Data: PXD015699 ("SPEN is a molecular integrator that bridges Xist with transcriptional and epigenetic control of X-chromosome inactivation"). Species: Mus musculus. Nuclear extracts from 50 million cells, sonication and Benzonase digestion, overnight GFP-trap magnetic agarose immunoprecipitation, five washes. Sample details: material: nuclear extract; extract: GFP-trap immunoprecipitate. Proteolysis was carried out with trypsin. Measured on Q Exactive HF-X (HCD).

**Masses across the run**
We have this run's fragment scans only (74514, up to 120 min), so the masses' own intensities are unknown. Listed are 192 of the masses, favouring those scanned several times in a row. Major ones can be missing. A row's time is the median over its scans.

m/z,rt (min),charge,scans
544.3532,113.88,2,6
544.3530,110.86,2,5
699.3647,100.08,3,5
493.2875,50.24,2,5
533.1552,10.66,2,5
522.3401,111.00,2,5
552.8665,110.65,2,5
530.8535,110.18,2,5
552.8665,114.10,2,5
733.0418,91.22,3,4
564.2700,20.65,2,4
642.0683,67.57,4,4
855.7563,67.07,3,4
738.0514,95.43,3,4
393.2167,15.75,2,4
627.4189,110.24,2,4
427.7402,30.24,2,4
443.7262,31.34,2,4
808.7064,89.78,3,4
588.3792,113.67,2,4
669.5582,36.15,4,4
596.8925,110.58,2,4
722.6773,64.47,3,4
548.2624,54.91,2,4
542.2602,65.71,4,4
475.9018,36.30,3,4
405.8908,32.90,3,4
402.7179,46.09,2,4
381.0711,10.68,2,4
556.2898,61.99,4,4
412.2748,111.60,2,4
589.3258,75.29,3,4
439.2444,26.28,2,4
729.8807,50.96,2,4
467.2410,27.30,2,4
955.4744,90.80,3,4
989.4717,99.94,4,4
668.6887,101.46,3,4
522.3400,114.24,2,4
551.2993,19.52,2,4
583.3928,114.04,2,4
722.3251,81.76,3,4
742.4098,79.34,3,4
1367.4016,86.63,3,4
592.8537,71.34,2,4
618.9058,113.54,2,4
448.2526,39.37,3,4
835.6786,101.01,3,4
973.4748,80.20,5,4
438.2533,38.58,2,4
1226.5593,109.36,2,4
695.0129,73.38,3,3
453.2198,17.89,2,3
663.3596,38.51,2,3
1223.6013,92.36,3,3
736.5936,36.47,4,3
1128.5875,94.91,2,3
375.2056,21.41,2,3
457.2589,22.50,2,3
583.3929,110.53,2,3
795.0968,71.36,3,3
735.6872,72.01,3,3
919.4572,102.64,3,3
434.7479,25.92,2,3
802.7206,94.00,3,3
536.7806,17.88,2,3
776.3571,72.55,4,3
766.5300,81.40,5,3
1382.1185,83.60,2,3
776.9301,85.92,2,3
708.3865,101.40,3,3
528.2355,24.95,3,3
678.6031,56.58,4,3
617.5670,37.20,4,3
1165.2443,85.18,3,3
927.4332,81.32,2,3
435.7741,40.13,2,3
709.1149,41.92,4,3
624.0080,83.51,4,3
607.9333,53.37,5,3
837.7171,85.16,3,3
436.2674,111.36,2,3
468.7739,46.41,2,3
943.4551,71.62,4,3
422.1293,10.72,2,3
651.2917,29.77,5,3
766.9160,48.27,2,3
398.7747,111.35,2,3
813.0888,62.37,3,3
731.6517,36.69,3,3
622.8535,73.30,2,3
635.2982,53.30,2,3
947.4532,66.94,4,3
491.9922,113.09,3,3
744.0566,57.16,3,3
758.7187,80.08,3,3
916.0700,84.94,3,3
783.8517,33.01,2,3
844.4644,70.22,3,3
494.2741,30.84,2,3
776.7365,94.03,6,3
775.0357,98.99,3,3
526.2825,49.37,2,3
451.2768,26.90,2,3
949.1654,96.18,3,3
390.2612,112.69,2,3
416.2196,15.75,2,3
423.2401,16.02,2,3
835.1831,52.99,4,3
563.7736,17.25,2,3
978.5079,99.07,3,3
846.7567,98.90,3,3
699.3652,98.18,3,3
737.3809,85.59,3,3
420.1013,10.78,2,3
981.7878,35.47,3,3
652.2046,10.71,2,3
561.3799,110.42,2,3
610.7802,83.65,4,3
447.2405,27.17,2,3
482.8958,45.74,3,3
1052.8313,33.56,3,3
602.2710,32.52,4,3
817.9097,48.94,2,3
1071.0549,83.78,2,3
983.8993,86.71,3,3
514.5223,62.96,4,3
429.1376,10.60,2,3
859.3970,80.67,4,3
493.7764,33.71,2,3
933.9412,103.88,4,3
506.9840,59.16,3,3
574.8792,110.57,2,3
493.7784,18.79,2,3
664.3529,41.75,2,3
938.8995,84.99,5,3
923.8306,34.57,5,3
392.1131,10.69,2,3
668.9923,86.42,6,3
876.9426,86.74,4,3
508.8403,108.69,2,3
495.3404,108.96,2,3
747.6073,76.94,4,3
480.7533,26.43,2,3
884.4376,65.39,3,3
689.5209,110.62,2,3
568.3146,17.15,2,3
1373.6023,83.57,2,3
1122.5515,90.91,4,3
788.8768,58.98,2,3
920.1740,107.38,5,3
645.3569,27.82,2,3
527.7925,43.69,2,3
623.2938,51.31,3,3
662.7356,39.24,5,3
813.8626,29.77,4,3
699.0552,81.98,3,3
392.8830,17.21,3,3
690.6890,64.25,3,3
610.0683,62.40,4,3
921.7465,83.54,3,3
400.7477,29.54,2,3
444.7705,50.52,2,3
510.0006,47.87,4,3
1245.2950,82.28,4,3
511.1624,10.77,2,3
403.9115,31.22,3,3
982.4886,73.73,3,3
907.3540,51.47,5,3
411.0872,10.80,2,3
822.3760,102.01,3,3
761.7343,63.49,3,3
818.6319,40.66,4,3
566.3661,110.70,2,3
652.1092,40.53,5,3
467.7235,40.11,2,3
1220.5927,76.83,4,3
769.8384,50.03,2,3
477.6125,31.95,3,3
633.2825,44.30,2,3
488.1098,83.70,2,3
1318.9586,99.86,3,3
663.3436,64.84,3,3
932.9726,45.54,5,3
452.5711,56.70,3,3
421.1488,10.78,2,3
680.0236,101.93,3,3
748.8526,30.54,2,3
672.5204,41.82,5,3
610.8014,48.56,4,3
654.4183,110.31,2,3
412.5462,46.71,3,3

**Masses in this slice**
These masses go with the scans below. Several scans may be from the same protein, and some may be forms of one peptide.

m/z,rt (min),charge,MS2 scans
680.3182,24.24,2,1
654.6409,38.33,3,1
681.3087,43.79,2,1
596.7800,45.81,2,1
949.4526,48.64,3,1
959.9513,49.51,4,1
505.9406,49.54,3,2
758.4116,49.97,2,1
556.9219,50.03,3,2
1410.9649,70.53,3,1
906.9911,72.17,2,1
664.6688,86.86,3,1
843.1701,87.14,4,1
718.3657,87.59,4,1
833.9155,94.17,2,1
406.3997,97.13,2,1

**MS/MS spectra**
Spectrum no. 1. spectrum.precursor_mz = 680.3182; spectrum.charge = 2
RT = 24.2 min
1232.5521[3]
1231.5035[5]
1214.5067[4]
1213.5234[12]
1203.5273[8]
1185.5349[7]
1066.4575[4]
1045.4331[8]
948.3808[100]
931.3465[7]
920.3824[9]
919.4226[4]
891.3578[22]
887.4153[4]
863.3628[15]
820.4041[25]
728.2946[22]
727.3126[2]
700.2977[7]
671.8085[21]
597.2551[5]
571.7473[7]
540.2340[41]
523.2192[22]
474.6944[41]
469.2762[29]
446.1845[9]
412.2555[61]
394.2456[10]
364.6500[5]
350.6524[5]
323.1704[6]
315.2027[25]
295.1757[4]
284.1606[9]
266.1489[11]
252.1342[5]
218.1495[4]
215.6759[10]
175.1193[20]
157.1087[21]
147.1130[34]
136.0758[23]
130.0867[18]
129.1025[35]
Proposed peptides:
#1 RHMDGMYGPPAK, 99%
Labelled peaks: 129.1025 is y1-H2O, 130.0867 is y1-NH3, 136.0758 is immonium Y, 147.1130 is y1, 218.1495 is y2, 252.1342 is internal GPP, 266.1489 is internal PPA, 315.2027 is y3, 323.1704 is internal GPPA, 364.6500 is b6++, 394.2456 is y4-H2O, 412.2555 is y4, 446.1845 is b7++, 469.2762 is y5, 474.6944 is b8++, 523.2192 is b9++, 540.2340 is b4, 571.7473 is b10++, 597.2551 is b5, 671.8085 is precursor-NH3++, 700.2977 is a6, 728.2946 is b6, 820.4041 is y8, 863.3628 is a7, 891.3578 is b7, 920.3824 is a8, 931.3465 is b8-NH3, 948.3808 is b8, 1045.4331 is b9, 1185.5349 is a11, 1203.5273 is y11, 1213.5234 is b11

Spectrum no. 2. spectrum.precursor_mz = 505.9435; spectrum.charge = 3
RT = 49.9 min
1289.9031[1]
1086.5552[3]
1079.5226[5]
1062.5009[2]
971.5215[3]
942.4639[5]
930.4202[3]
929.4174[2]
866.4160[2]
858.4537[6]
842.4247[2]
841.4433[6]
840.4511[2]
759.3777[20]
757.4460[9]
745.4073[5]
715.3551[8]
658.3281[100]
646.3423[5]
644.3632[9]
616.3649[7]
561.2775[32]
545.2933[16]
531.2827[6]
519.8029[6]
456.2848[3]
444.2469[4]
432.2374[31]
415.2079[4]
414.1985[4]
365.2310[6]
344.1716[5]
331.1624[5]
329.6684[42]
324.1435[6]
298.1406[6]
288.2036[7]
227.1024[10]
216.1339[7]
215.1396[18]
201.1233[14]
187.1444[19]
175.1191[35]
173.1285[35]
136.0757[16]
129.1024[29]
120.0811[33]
Proposed peptides:
#1 ITSKDIVTPEAWR, 99%
Labelled peaks: 173.1285 is internal VT-CO, 175.1191 is y1, 187.1444 is a2, 201.1233 is internal VT, 215.1396 is b2, 216.1339 is internal SK, 227.1024 is internal PE, 298.1406 is internal PEA, 329.6684 is y5++, 331.1624 is internal SKD, 344.1716 is y2-NH3, 415.2079 is y3-NH3, 432.2374 is y3, 444.2469 is internal SKDI, 456.2848 is internal KDIV, 545.2933 is b5, 561.2775 is y4, 658.3281 is y5, 757.4460 is b7, 759.3777 is y6, 858.4537 is y7, 971.5215 is y8, 1086.5552 is y9

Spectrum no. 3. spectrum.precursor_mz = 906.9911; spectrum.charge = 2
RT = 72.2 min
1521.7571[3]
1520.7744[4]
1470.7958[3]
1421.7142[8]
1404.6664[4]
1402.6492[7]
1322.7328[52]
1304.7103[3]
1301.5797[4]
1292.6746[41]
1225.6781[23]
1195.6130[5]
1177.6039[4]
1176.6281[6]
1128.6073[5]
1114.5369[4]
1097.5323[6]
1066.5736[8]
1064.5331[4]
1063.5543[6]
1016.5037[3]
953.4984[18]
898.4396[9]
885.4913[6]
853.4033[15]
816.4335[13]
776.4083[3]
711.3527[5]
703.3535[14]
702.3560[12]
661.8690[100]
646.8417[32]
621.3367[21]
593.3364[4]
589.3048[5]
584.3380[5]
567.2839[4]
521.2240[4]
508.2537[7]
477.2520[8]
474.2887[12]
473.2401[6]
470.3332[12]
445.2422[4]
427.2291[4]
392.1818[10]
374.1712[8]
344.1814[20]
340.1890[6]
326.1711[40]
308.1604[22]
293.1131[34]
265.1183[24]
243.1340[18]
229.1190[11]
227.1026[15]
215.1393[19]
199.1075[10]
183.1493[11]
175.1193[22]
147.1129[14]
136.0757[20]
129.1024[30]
Proposed peptides:
#1 EITFPPGSVEASQPILK, 99%
Labelled peaks: 129.1024 is y1-H2O, 147.1129 is y1, 215.1393 is a2, 243.1340 is b2, 326.1711 is b3-H2O, 344.1814 is b3, 470.3332 is y4, 473.2401 is b4-H2O, 661.8690 is y13++, 1225.6781 is y12, 1304.7103 is y13-H2O, 1322.7328 is y13
Likely co-fragmented peptide: EYVEPELHINDLWR/2 at m/z 906.95, with 175.1193 is y1, 293.1131 is b2, 392.1818 is b3, 521.2240 is b4, 589.3048 is y4, 703.3535 is y5, 816.4335 is y6, 953.4984 is y7, 1066.5736 is y8, 1292.6746 is y10, 1421.7142 is y11

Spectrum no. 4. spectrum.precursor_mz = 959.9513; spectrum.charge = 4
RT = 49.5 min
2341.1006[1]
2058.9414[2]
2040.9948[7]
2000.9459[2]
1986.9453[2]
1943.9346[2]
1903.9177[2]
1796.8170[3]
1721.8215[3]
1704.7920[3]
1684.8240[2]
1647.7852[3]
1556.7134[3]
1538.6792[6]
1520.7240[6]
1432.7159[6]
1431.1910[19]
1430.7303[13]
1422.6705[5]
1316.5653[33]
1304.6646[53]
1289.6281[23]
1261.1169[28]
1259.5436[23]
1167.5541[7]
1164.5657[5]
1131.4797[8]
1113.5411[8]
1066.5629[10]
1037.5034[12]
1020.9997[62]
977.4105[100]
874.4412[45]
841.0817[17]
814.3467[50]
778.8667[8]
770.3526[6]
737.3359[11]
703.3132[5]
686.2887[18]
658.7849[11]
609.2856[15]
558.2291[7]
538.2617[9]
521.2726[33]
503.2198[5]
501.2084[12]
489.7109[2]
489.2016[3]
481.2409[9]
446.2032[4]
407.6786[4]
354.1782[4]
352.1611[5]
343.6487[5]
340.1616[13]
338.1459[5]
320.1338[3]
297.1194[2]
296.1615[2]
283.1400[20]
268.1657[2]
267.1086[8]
Proposed peptides:
#1 HEAYGQQYPGQGPPTGQPPYGGHQPGLYPQQPNYK, 99%
Labelled peaks: 267.1086 is b2, 268.1657 is internal PGL, 283.1400 is internal PGQ, 296.1615 is internal PPT, 320.1338 is b3-H2O, 338.1459 is b3, 340.1616 is internal QPN, 343.6487 is b6++, 354.1782 is internal PQQ, 407.6786 is b7++, 446.2032 is internal QYPG, 481.2409 is internal PPTGQ, 501.2084 is b4, 521.2726 is y4, 558.2291 is b5, 658.7849 is b12++, 686.2887 is b6, 814.3467 is b7, 841.0817 is y23+++, 874.4412 is y7, 977.4105 is b8, 1020.9997 is y18++, 1037.5034 is y8, 1113.5411 is y20++, 1131.4797 is b10, 1259.5436 is b11, 1261.1169 is y23++, 1289.6281 is y24++, 1304.6646 is y11, 1316.5653 is b12, 1432.7159 is y12, 1943.9346 is y17, 2040.9948 is y18

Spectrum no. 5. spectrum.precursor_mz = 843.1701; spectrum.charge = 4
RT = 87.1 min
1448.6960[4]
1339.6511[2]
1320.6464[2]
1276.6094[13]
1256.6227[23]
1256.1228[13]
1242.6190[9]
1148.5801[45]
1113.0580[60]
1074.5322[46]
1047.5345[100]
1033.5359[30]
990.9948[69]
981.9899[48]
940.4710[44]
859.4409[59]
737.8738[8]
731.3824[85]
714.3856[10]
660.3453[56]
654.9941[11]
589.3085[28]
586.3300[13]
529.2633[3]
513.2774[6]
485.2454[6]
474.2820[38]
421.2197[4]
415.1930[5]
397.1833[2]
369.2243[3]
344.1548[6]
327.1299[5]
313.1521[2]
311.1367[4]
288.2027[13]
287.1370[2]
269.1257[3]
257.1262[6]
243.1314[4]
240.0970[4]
Proposed peptides:
#1 INERPPYYLGRDYLETLMASQQAADWIR, 90%
Labelled peaks: 243.1314 is internal LE, 257.1262 is internal QQ, 269.1257 is internal ASQ-H2O, 287.1370 is internal ASQ, 288.2027 is y2, 344.1548 is internal SQQ, 415.1930 is internal ASQQ, 421.2197 is y7-H2O++, 474.2820 is y3, 485.2454 is y8-H2O++, 513.2774 is b4, 589.3085 is y4, 660.3453 is y5, 731.3824 is y6, 737.8738 is b12++, 859.4409 is y7, 940.4710 is b15++, 981.9899 is b16-H2O++, 990.9948 is b16++, 1047.5345 is b17++, 1074.5322 is y9, 1113.0580 is b18++, 1148.5801 is b19++, 1256.1228 is b21++, 1256.6227 is b21++ isotope, 1276.6094 is y11, 1448.6960 is b25++

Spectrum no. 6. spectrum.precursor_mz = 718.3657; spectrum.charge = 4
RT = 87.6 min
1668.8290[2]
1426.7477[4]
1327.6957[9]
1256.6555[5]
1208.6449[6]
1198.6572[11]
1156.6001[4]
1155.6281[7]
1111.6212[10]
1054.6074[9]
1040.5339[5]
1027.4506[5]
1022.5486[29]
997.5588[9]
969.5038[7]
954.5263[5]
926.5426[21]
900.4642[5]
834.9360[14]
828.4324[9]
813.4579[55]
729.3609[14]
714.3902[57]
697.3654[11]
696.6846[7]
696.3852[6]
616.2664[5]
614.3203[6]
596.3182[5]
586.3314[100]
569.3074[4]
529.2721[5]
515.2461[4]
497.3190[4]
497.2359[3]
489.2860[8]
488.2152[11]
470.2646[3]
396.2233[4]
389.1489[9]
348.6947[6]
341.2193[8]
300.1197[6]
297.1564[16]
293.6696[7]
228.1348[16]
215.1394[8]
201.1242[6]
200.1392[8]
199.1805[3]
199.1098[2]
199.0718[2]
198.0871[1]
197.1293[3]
Proposed peptides:
#1 LEAMSQVIQAMPSDLTSAIQNIHSASK, 60%
Labelled peaks: 215.1394 is a2, 529.2721 is y5, 569.3074 is y11-H2O++, 834.9360 is y16++, 900.4642 is y17++, 997.5588 is y9, 1155.6281 is y11, 1256.6555 is y12, 1668.8290 is y16

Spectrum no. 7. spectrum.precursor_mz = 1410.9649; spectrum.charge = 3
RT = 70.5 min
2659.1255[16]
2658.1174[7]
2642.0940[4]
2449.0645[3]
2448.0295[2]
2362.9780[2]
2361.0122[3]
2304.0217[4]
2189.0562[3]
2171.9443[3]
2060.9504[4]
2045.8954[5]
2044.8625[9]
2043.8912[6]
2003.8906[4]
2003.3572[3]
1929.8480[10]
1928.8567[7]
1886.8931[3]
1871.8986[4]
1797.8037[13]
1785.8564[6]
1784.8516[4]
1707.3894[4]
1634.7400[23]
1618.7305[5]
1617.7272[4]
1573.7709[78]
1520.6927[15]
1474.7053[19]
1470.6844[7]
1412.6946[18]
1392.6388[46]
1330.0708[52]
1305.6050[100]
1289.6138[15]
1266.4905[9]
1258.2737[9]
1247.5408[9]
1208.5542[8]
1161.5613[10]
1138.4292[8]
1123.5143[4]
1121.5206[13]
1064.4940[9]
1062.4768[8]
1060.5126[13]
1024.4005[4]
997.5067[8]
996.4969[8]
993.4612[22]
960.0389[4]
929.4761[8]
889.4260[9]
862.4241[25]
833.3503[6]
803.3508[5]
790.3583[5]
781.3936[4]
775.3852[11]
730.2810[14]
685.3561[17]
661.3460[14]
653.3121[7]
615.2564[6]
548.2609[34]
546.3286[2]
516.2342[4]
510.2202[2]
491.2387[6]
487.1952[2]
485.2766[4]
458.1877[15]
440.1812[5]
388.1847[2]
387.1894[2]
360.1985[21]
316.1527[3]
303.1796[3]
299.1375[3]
Proposed peptides:
#1 KVPGSSEPFMTQGQVPNSGMQDMYNQSPSGAMSNLGMGQR, 99%
Labelled peaks: 299.1375 is internal PNS, 303.1796 is y2, 360.1985 is y3, 458.1877 is internal PGSSE, 487.1952 is internal PNSGM, 491.2387 is y4, 548.2609 is y5, 615.2564 is internal PNSGMQ, 653.3121 is y13++, 661.3460 is y6, 685.3561 is b7, 775.3852 is y7, 862.4241 is y8, 929.4761 is b9, 993.4612 is y9, 1060.5126 is b10, 1064.4940 is y10, 1121.5206 is y11, 1161.5613 is b11, 1208.5542 is y12, 1289.6138 is b12, 1305.6050 is y13, 1392.6388 is y14, 1474.7053 is b14, 1520.6927 is y15, 1573.7709 is b15, 1617.7272 is y16-NH3, 1618.7305 is y16-NH3 isotope, 1634.7400 is y16, 1784.8516 is b17, 1785.8564 is b17 isotope, 1797.8037 is y17, 1871.8986 is b18, 1928.8567 is y18, 1929.8480 is y18 isotope, 2043.8912 is y19, 2171.9443 is y20, 2658.1174 is y25, 2659.1255 is y25 isotope

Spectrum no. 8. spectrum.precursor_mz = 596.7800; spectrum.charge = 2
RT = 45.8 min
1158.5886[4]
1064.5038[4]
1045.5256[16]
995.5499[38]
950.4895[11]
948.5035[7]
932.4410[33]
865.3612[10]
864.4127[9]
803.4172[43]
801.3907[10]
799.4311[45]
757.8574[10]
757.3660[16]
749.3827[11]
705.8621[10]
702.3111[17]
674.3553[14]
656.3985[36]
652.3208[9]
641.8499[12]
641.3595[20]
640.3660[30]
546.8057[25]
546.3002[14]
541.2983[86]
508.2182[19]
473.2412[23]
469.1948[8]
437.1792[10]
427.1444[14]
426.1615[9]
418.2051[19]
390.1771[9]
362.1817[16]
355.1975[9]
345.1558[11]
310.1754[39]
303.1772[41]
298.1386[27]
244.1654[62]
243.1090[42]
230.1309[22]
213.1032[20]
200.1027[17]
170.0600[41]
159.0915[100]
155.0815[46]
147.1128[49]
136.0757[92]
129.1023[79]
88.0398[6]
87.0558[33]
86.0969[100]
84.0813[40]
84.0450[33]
Proposed peptides:
#1 QAEDYLYYK, 99%
Labelled peaks: 84.0450 is immonium E-H2O, 84.0813 is immonium K-NH3, 86.0969 is immonium L/I, 88.0398 is immonium D, 129.1023 is y1-H2O, 136.0757 is immonium Y, 147.1128 is y1, 200.1027 is b2, 310.1754 is y2, 426.1615 is b4-H2O, 427.1444 is b4-NH3, 473.2412 is y3, 702.3111 is b6-H2O, 749.3827 is y5, 864.4127 is y6
Likely co-fragmented peptide: WAQEDLLEEQKDGAR/3 at m/z 596.62, with 303.1772 is y3, 418.2051 is y4, 546.3002 is y5, 674.3553 is y6, 932.4410 is y8, 1045.5256 is y9

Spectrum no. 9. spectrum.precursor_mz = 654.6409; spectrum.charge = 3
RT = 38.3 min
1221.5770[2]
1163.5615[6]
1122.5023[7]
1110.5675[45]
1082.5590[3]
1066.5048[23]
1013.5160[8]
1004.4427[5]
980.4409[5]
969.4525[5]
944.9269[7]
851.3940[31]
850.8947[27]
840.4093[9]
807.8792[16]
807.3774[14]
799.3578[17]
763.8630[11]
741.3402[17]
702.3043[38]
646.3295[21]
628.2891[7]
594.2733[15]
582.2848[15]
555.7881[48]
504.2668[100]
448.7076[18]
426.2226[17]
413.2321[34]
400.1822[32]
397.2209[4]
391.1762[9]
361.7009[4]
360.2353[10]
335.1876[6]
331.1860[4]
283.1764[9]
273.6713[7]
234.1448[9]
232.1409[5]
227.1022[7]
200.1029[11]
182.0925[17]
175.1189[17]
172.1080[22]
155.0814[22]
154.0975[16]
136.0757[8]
Proposed peptides:
#1 TERGEEPPPEVFSTGDSK, 99%
Labelled peaks: 234.1448 is y2, 391.1762 is b7-H2O++, 400.1822 is b7++, 448.7076 is b8++, 582.2848 is y11++, 594.2733 is y6, 702.3043 is b6, 741.3402 is y7, 799.3578 is b7, 807.3774 is b15++, 807.8792 is b15++ isotope, 840.4093 is y8, 969.4525 is y9, 1066.5048 is y10, 1122.5023 is b10, 1163.5615 is y11, 1221.5770 is b11

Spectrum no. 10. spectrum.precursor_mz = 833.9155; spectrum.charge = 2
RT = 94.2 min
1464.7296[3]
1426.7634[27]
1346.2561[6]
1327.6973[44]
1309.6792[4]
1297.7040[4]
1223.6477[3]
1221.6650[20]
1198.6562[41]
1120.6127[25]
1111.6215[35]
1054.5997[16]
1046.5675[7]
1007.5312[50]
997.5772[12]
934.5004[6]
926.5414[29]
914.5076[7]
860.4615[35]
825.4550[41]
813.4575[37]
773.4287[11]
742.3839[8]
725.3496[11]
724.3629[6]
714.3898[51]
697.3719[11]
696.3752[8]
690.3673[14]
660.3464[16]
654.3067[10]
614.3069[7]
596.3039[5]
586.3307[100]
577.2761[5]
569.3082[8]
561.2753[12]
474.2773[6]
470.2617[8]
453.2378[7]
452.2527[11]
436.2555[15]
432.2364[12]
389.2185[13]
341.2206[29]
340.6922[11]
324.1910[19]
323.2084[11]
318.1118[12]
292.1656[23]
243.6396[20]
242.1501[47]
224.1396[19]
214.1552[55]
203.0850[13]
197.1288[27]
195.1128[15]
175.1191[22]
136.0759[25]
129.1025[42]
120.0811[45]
Proposed peptides:
#1 MADQTLFSIVEWAR, 99%
Labelled peaks: 120.0811 is immonium F, 175.1191 is y1, 203.0850 is b2, 318.1118 is b3, 432.2364 is y3, 561.2753 is y4, 660.3464 is y5, 724.3629 is y12-NH3++, 773.4287 is y6, 860.4615 is y7, 1007.5312 is y8, 1120.6127 is y9, 1221.6650 is y10

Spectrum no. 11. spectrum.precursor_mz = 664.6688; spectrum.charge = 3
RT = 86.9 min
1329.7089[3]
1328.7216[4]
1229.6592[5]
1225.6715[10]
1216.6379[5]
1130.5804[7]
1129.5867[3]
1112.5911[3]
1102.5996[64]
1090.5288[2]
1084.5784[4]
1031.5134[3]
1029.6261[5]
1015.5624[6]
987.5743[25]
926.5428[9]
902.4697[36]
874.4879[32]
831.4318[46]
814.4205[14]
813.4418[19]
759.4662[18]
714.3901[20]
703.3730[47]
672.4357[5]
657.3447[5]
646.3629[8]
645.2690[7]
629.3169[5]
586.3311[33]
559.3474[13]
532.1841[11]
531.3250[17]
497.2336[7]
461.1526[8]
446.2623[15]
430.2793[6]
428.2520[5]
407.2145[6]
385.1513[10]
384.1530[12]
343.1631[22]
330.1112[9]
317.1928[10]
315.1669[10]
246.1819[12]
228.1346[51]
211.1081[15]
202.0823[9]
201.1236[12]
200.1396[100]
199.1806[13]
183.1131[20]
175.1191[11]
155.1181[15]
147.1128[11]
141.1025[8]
Proposed peptides:
#1 EMSMALLSNLAQGDTLAAR, 99%
Labelled peaks: 175.1191 is y1, 315.1669 is y6-NH3++, 317.1928 is y3, 330.1112 is b3-H2O, 407.2145 is y8-H2O++, 428.2520 is internal LLSN, 430.2793 is y4, 461.1526 is b4-H2O, 531.3250 is y5, 532.1841 is b5-H2O, 645.2690 is b6-H2O, 703.3730 is y7, 831.4318 is y8, 902.4697 is y9, 1015.5624 is y10, 1090.5288 is b10, 1129.5867 is y11, 1216.6379 is y12, 1329.7089 is y13
Likely co-fragmented peptide: NLDLDSIIAEVK/2 at m/z 665.37, with 147.1128 is y1, 228.1346 is b2, 246.1819 is y2, 343.1631 is b3, 446.2623 is y4, 559.3474 is y5, 759.4662 is y7, 874.4879 is y8, 987.5743 is y9, 1102.5996 is y10

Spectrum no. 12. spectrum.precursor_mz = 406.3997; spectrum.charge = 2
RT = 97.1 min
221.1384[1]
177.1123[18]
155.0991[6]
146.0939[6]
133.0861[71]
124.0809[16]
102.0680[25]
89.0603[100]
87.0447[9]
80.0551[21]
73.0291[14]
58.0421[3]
Proposed peptides: no peptide assigned

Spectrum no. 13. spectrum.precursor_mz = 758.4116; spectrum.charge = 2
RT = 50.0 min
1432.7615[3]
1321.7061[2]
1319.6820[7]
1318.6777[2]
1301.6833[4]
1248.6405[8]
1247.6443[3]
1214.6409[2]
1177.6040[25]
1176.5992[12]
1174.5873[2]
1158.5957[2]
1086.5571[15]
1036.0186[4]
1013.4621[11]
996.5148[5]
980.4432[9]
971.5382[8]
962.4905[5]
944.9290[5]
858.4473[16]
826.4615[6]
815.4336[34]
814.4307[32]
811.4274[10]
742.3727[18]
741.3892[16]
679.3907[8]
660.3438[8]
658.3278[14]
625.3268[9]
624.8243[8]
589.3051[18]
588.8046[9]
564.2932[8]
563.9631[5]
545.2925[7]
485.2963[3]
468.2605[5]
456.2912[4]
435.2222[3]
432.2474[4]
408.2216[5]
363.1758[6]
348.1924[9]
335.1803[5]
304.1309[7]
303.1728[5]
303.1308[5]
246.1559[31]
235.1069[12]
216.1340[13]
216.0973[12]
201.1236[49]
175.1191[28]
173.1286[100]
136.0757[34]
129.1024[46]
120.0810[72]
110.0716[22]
Same neutral mass as scan 2, at another charge and at about the same time. Recurring here: that scan's b5, y1, y5, y7, y8 and y9.
Proposed peptides:
#1 ITSKDIVTPEAWR, 90%
Labelled peaks: 175.1191 is y1, 545.2925 is b5, 658.3278 is y5, 858.4473 is y7, 971.5382 is y8, 1086.5571 is y9, 1214.6409 is y10, 1301.6833 is y11
Likely co-fragmented peptide: SIFSSQSTLAAPAGHPPTSGVEK/3 at m/z 757.05, with 201.1236 is b2, 348.1924 is b3, 432.2474 is y4, 435.2222 is b4, 814.4307 is y8, 1176.5992 is y12, 1247.6443 is y13, 1318.6777 is y14

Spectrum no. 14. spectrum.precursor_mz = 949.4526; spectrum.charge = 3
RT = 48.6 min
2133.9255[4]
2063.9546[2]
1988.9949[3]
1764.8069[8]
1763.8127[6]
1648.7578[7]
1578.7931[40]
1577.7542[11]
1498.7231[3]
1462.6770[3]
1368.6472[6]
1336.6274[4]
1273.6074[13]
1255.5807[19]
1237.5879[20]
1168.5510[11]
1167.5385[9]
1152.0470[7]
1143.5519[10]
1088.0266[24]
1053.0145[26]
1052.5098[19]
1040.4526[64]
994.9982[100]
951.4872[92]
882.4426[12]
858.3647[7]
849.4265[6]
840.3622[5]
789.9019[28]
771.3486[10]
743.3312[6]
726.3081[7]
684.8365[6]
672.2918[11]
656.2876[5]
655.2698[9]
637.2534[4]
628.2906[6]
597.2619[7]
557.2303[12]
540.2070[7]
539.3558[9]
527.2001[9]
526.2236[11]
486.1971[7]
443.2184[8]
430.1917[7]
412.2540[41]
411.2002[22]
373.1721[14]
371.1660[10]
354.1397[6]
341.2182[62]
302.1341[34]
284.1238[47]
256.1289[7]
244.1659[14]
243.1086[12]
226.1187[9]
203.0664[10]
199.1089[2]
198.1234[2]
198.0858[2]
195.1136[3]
Proposed peptides:
#1 DSVAGNQADPQGQPLLSKPGDEDDAPPK, 99%
Labelled peaks: 195.1136 is internal PP, 198.1234 is internal PQ-CO, 203.0664 is b2, 226.1187 is internal PQ, 243.1086 is internal NQ, 244.1659 is y2, 284.1238 is b3-H2O, 302.1341 is b3, 341.2182 is y3, 371.1660 is internal AGNQ, 373.1721 is b4, 411.2002 is internal PQGQ, 412.2540 is y4, 430.1917 is b5, 526.2236 is b6-H2O, 527.2001 is b6-NH3, 539.3558 is internal PLLSK, 628.2906 is y12++, 655.2698 is b7-NH3, 672.2918 is b7, 684.8365 is y13++, 726.3081 is b8-NH3, 743.3312 is b8, 771.3486 is y7, 789.9019 is y15++, 858.3647 is b9, 882.4426 is y17++, 994.9982 is y19++, 1040.4526 is y10, 1052.5098 is y20++, 1053.0145 is y20++ isotope, 1088.0266 is y21++, 1143.5519 is y22-NH3++, 1152.0470 is y22++, 1168.5510 is y11, 1237.5879 is y24++, 1255.5807 is y12, 1368.6472 is y13, 1578.7931 is y15, 1988.9949 is y19

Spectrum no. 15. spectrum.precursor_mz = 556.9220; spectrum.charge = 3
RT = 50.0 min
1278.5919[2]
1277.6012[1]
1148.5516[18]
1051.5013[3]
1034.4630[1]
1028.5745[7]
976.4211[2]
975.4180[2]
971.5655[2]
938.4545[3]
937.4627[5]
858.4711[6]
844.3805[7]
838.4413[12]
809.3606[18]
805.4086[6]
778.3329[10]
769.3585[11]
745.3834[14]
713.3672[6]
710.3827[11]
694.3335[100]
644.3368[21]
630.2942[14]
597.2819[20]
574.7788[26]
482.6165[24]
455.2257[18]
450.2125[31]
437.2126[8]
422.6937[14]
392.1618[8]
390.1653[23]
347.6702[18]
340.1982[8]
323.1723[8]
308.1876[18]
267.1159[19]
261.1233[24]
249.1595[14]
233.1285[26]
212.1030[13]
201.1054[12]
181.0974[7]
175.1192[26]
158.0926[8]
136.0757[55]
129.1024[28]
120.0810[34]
Proposed peptides:
#1 MPYEPNKDPFSGMR, 99%
Labelled peaks: 120.0810 is immonium F, 136.0757 is immonium Y, 158.0926 is y1-NH3, 175.1192 is y1, 201.1054 is a2, 212.1030 is internal PN, 233.1285 is internal PY-CO, 261.1233 is internal PY, 340.1982 is internal PNK, 347.6702 is y6++, 390.1653 is internal PYE, 392.1618 is b3, 450.2125 is y4, 455.2257 is internal PNKD, 574.7788 is y10++, 597.2819 is y5, 630.2942 is y11-H2O++, 694.3335 is y6, 769.3585 is y13++, 809.3606 is y7, 937.4627 is y8, 975.4180 is b8, 976.4211 is b8 isotope, 1034.4630 is y9-NH3, 1051.5013 is y9, 1148.5516 is y10, 1277.6012 is y11

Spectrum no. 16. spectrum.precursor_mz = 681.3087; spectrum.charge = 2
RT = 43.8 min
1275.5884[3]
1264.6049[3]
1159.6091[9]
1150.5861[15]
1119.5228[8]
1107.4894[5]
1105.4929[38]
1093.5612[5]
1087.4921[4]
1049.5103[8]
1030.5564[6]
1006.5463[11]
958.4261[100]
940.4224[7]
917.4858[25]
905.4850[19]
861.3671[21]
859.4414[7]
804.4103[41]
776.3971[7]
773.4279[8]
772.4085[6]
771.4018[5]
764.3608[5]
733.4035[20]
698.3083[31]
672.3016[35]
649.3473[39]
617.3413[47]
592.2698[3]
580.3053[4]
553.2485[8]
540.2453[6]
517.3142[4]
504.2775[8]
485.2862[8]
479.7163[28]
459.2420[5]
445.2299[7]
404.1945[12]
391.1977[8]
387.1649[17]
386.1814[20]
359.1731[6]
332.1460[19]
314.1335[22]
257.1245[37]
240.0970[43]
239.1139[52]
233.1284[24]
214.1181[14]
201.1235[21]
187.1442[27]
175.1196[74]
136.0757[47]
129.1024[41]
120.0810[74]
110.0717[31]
Proposed peptides:
#1 QQFPYGTSYDR, 99%
Labelled peaks: 120.0810 is immonium F, 136.0757 is immonium Y, 175.1196 is y1, 239.1139 is b2-H2O, 240.0970 is b2-NH3, 257.1245 is b2, 386.1814 is b3-H2O, 387.1649 is b3-NH3, 404.1945 is b3, 479.7163 is y8++, 540.2453 is y4, 553.2485 is y9++, 672.3016 is precursor-H2O++, 698.3083 is y6, 861.3671 is y7, 940.4224 is y8-H2O, 958.4261 is y8, 1087.4921 is y9-H2O, 1105.4929 is y9

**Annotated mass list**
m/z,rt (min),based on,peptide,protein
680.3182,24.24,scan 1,RHMDGMYGPPAK,Arid1b
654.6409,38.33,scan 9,TERGEEPPPEVFSTGDSK,Arid1b
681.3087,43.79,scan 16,QQFPYGTSYDR,Arid1b
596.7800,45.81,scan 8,QAEDYLYYK,Nr5a2
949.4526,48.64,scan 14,DSVAGNQADPQGQPLLSKPGDEDDAPPK,Arid1b
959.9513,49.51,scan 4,HEAYGQQYPGQGPPTGQPPYGGHQPGLYPQQPNYK,Arid1b
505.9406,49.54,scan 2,ITSKDIVTPEAWR,Arid1b
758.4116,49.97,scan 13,ITSKDIVTPEAWR,Arid1b
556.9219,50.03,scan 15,MPYEPNKDPFSGMR,Arid1b
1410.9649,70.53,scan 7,KVPGSSEPFMTQGQVPNSGMQDMYNQSPSGAMSNLGMGQR,Arid1b
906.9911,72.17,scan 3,EITFPPGSVEASQPILK,Arid1b
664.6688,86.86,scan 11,EMSMALLSNLAQGDTLAAR,Arid1b
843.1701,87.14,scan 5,INERPPYYLGRDYLETLMASQQAADWIR,Dus3l
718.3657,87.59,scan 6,LEAMSQVIQAMPSDLTSAIQNIHSASK (uncertain),"Nr5a2, if the peptide is right"
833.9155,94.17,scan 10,MADQTLFSIVEWAR,Nr5a2
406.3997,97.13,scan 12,no label,-

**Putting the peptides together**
- Scans 1, 2, 3, 4, 7, 9, 11, 13, 14, 15 and 16: 10 peptides of AT-rich interactive domain-containing protein 1B (Arid1b, E9Q4N7). These scans cover residues 232-259, 1213-1230, 1330-1394, 1396-1442, 1662-1678, 1683-1695 and 2186-2204 of its 2306 residues.
- Scans 8 and 10: 2 peptides of Nuclear receptor subfamily 5 group A member 2 (Nr5a2, P45448). These scans cover residues 367-380 and 531-539 of its 560 residues. Scan 6 may belong here too.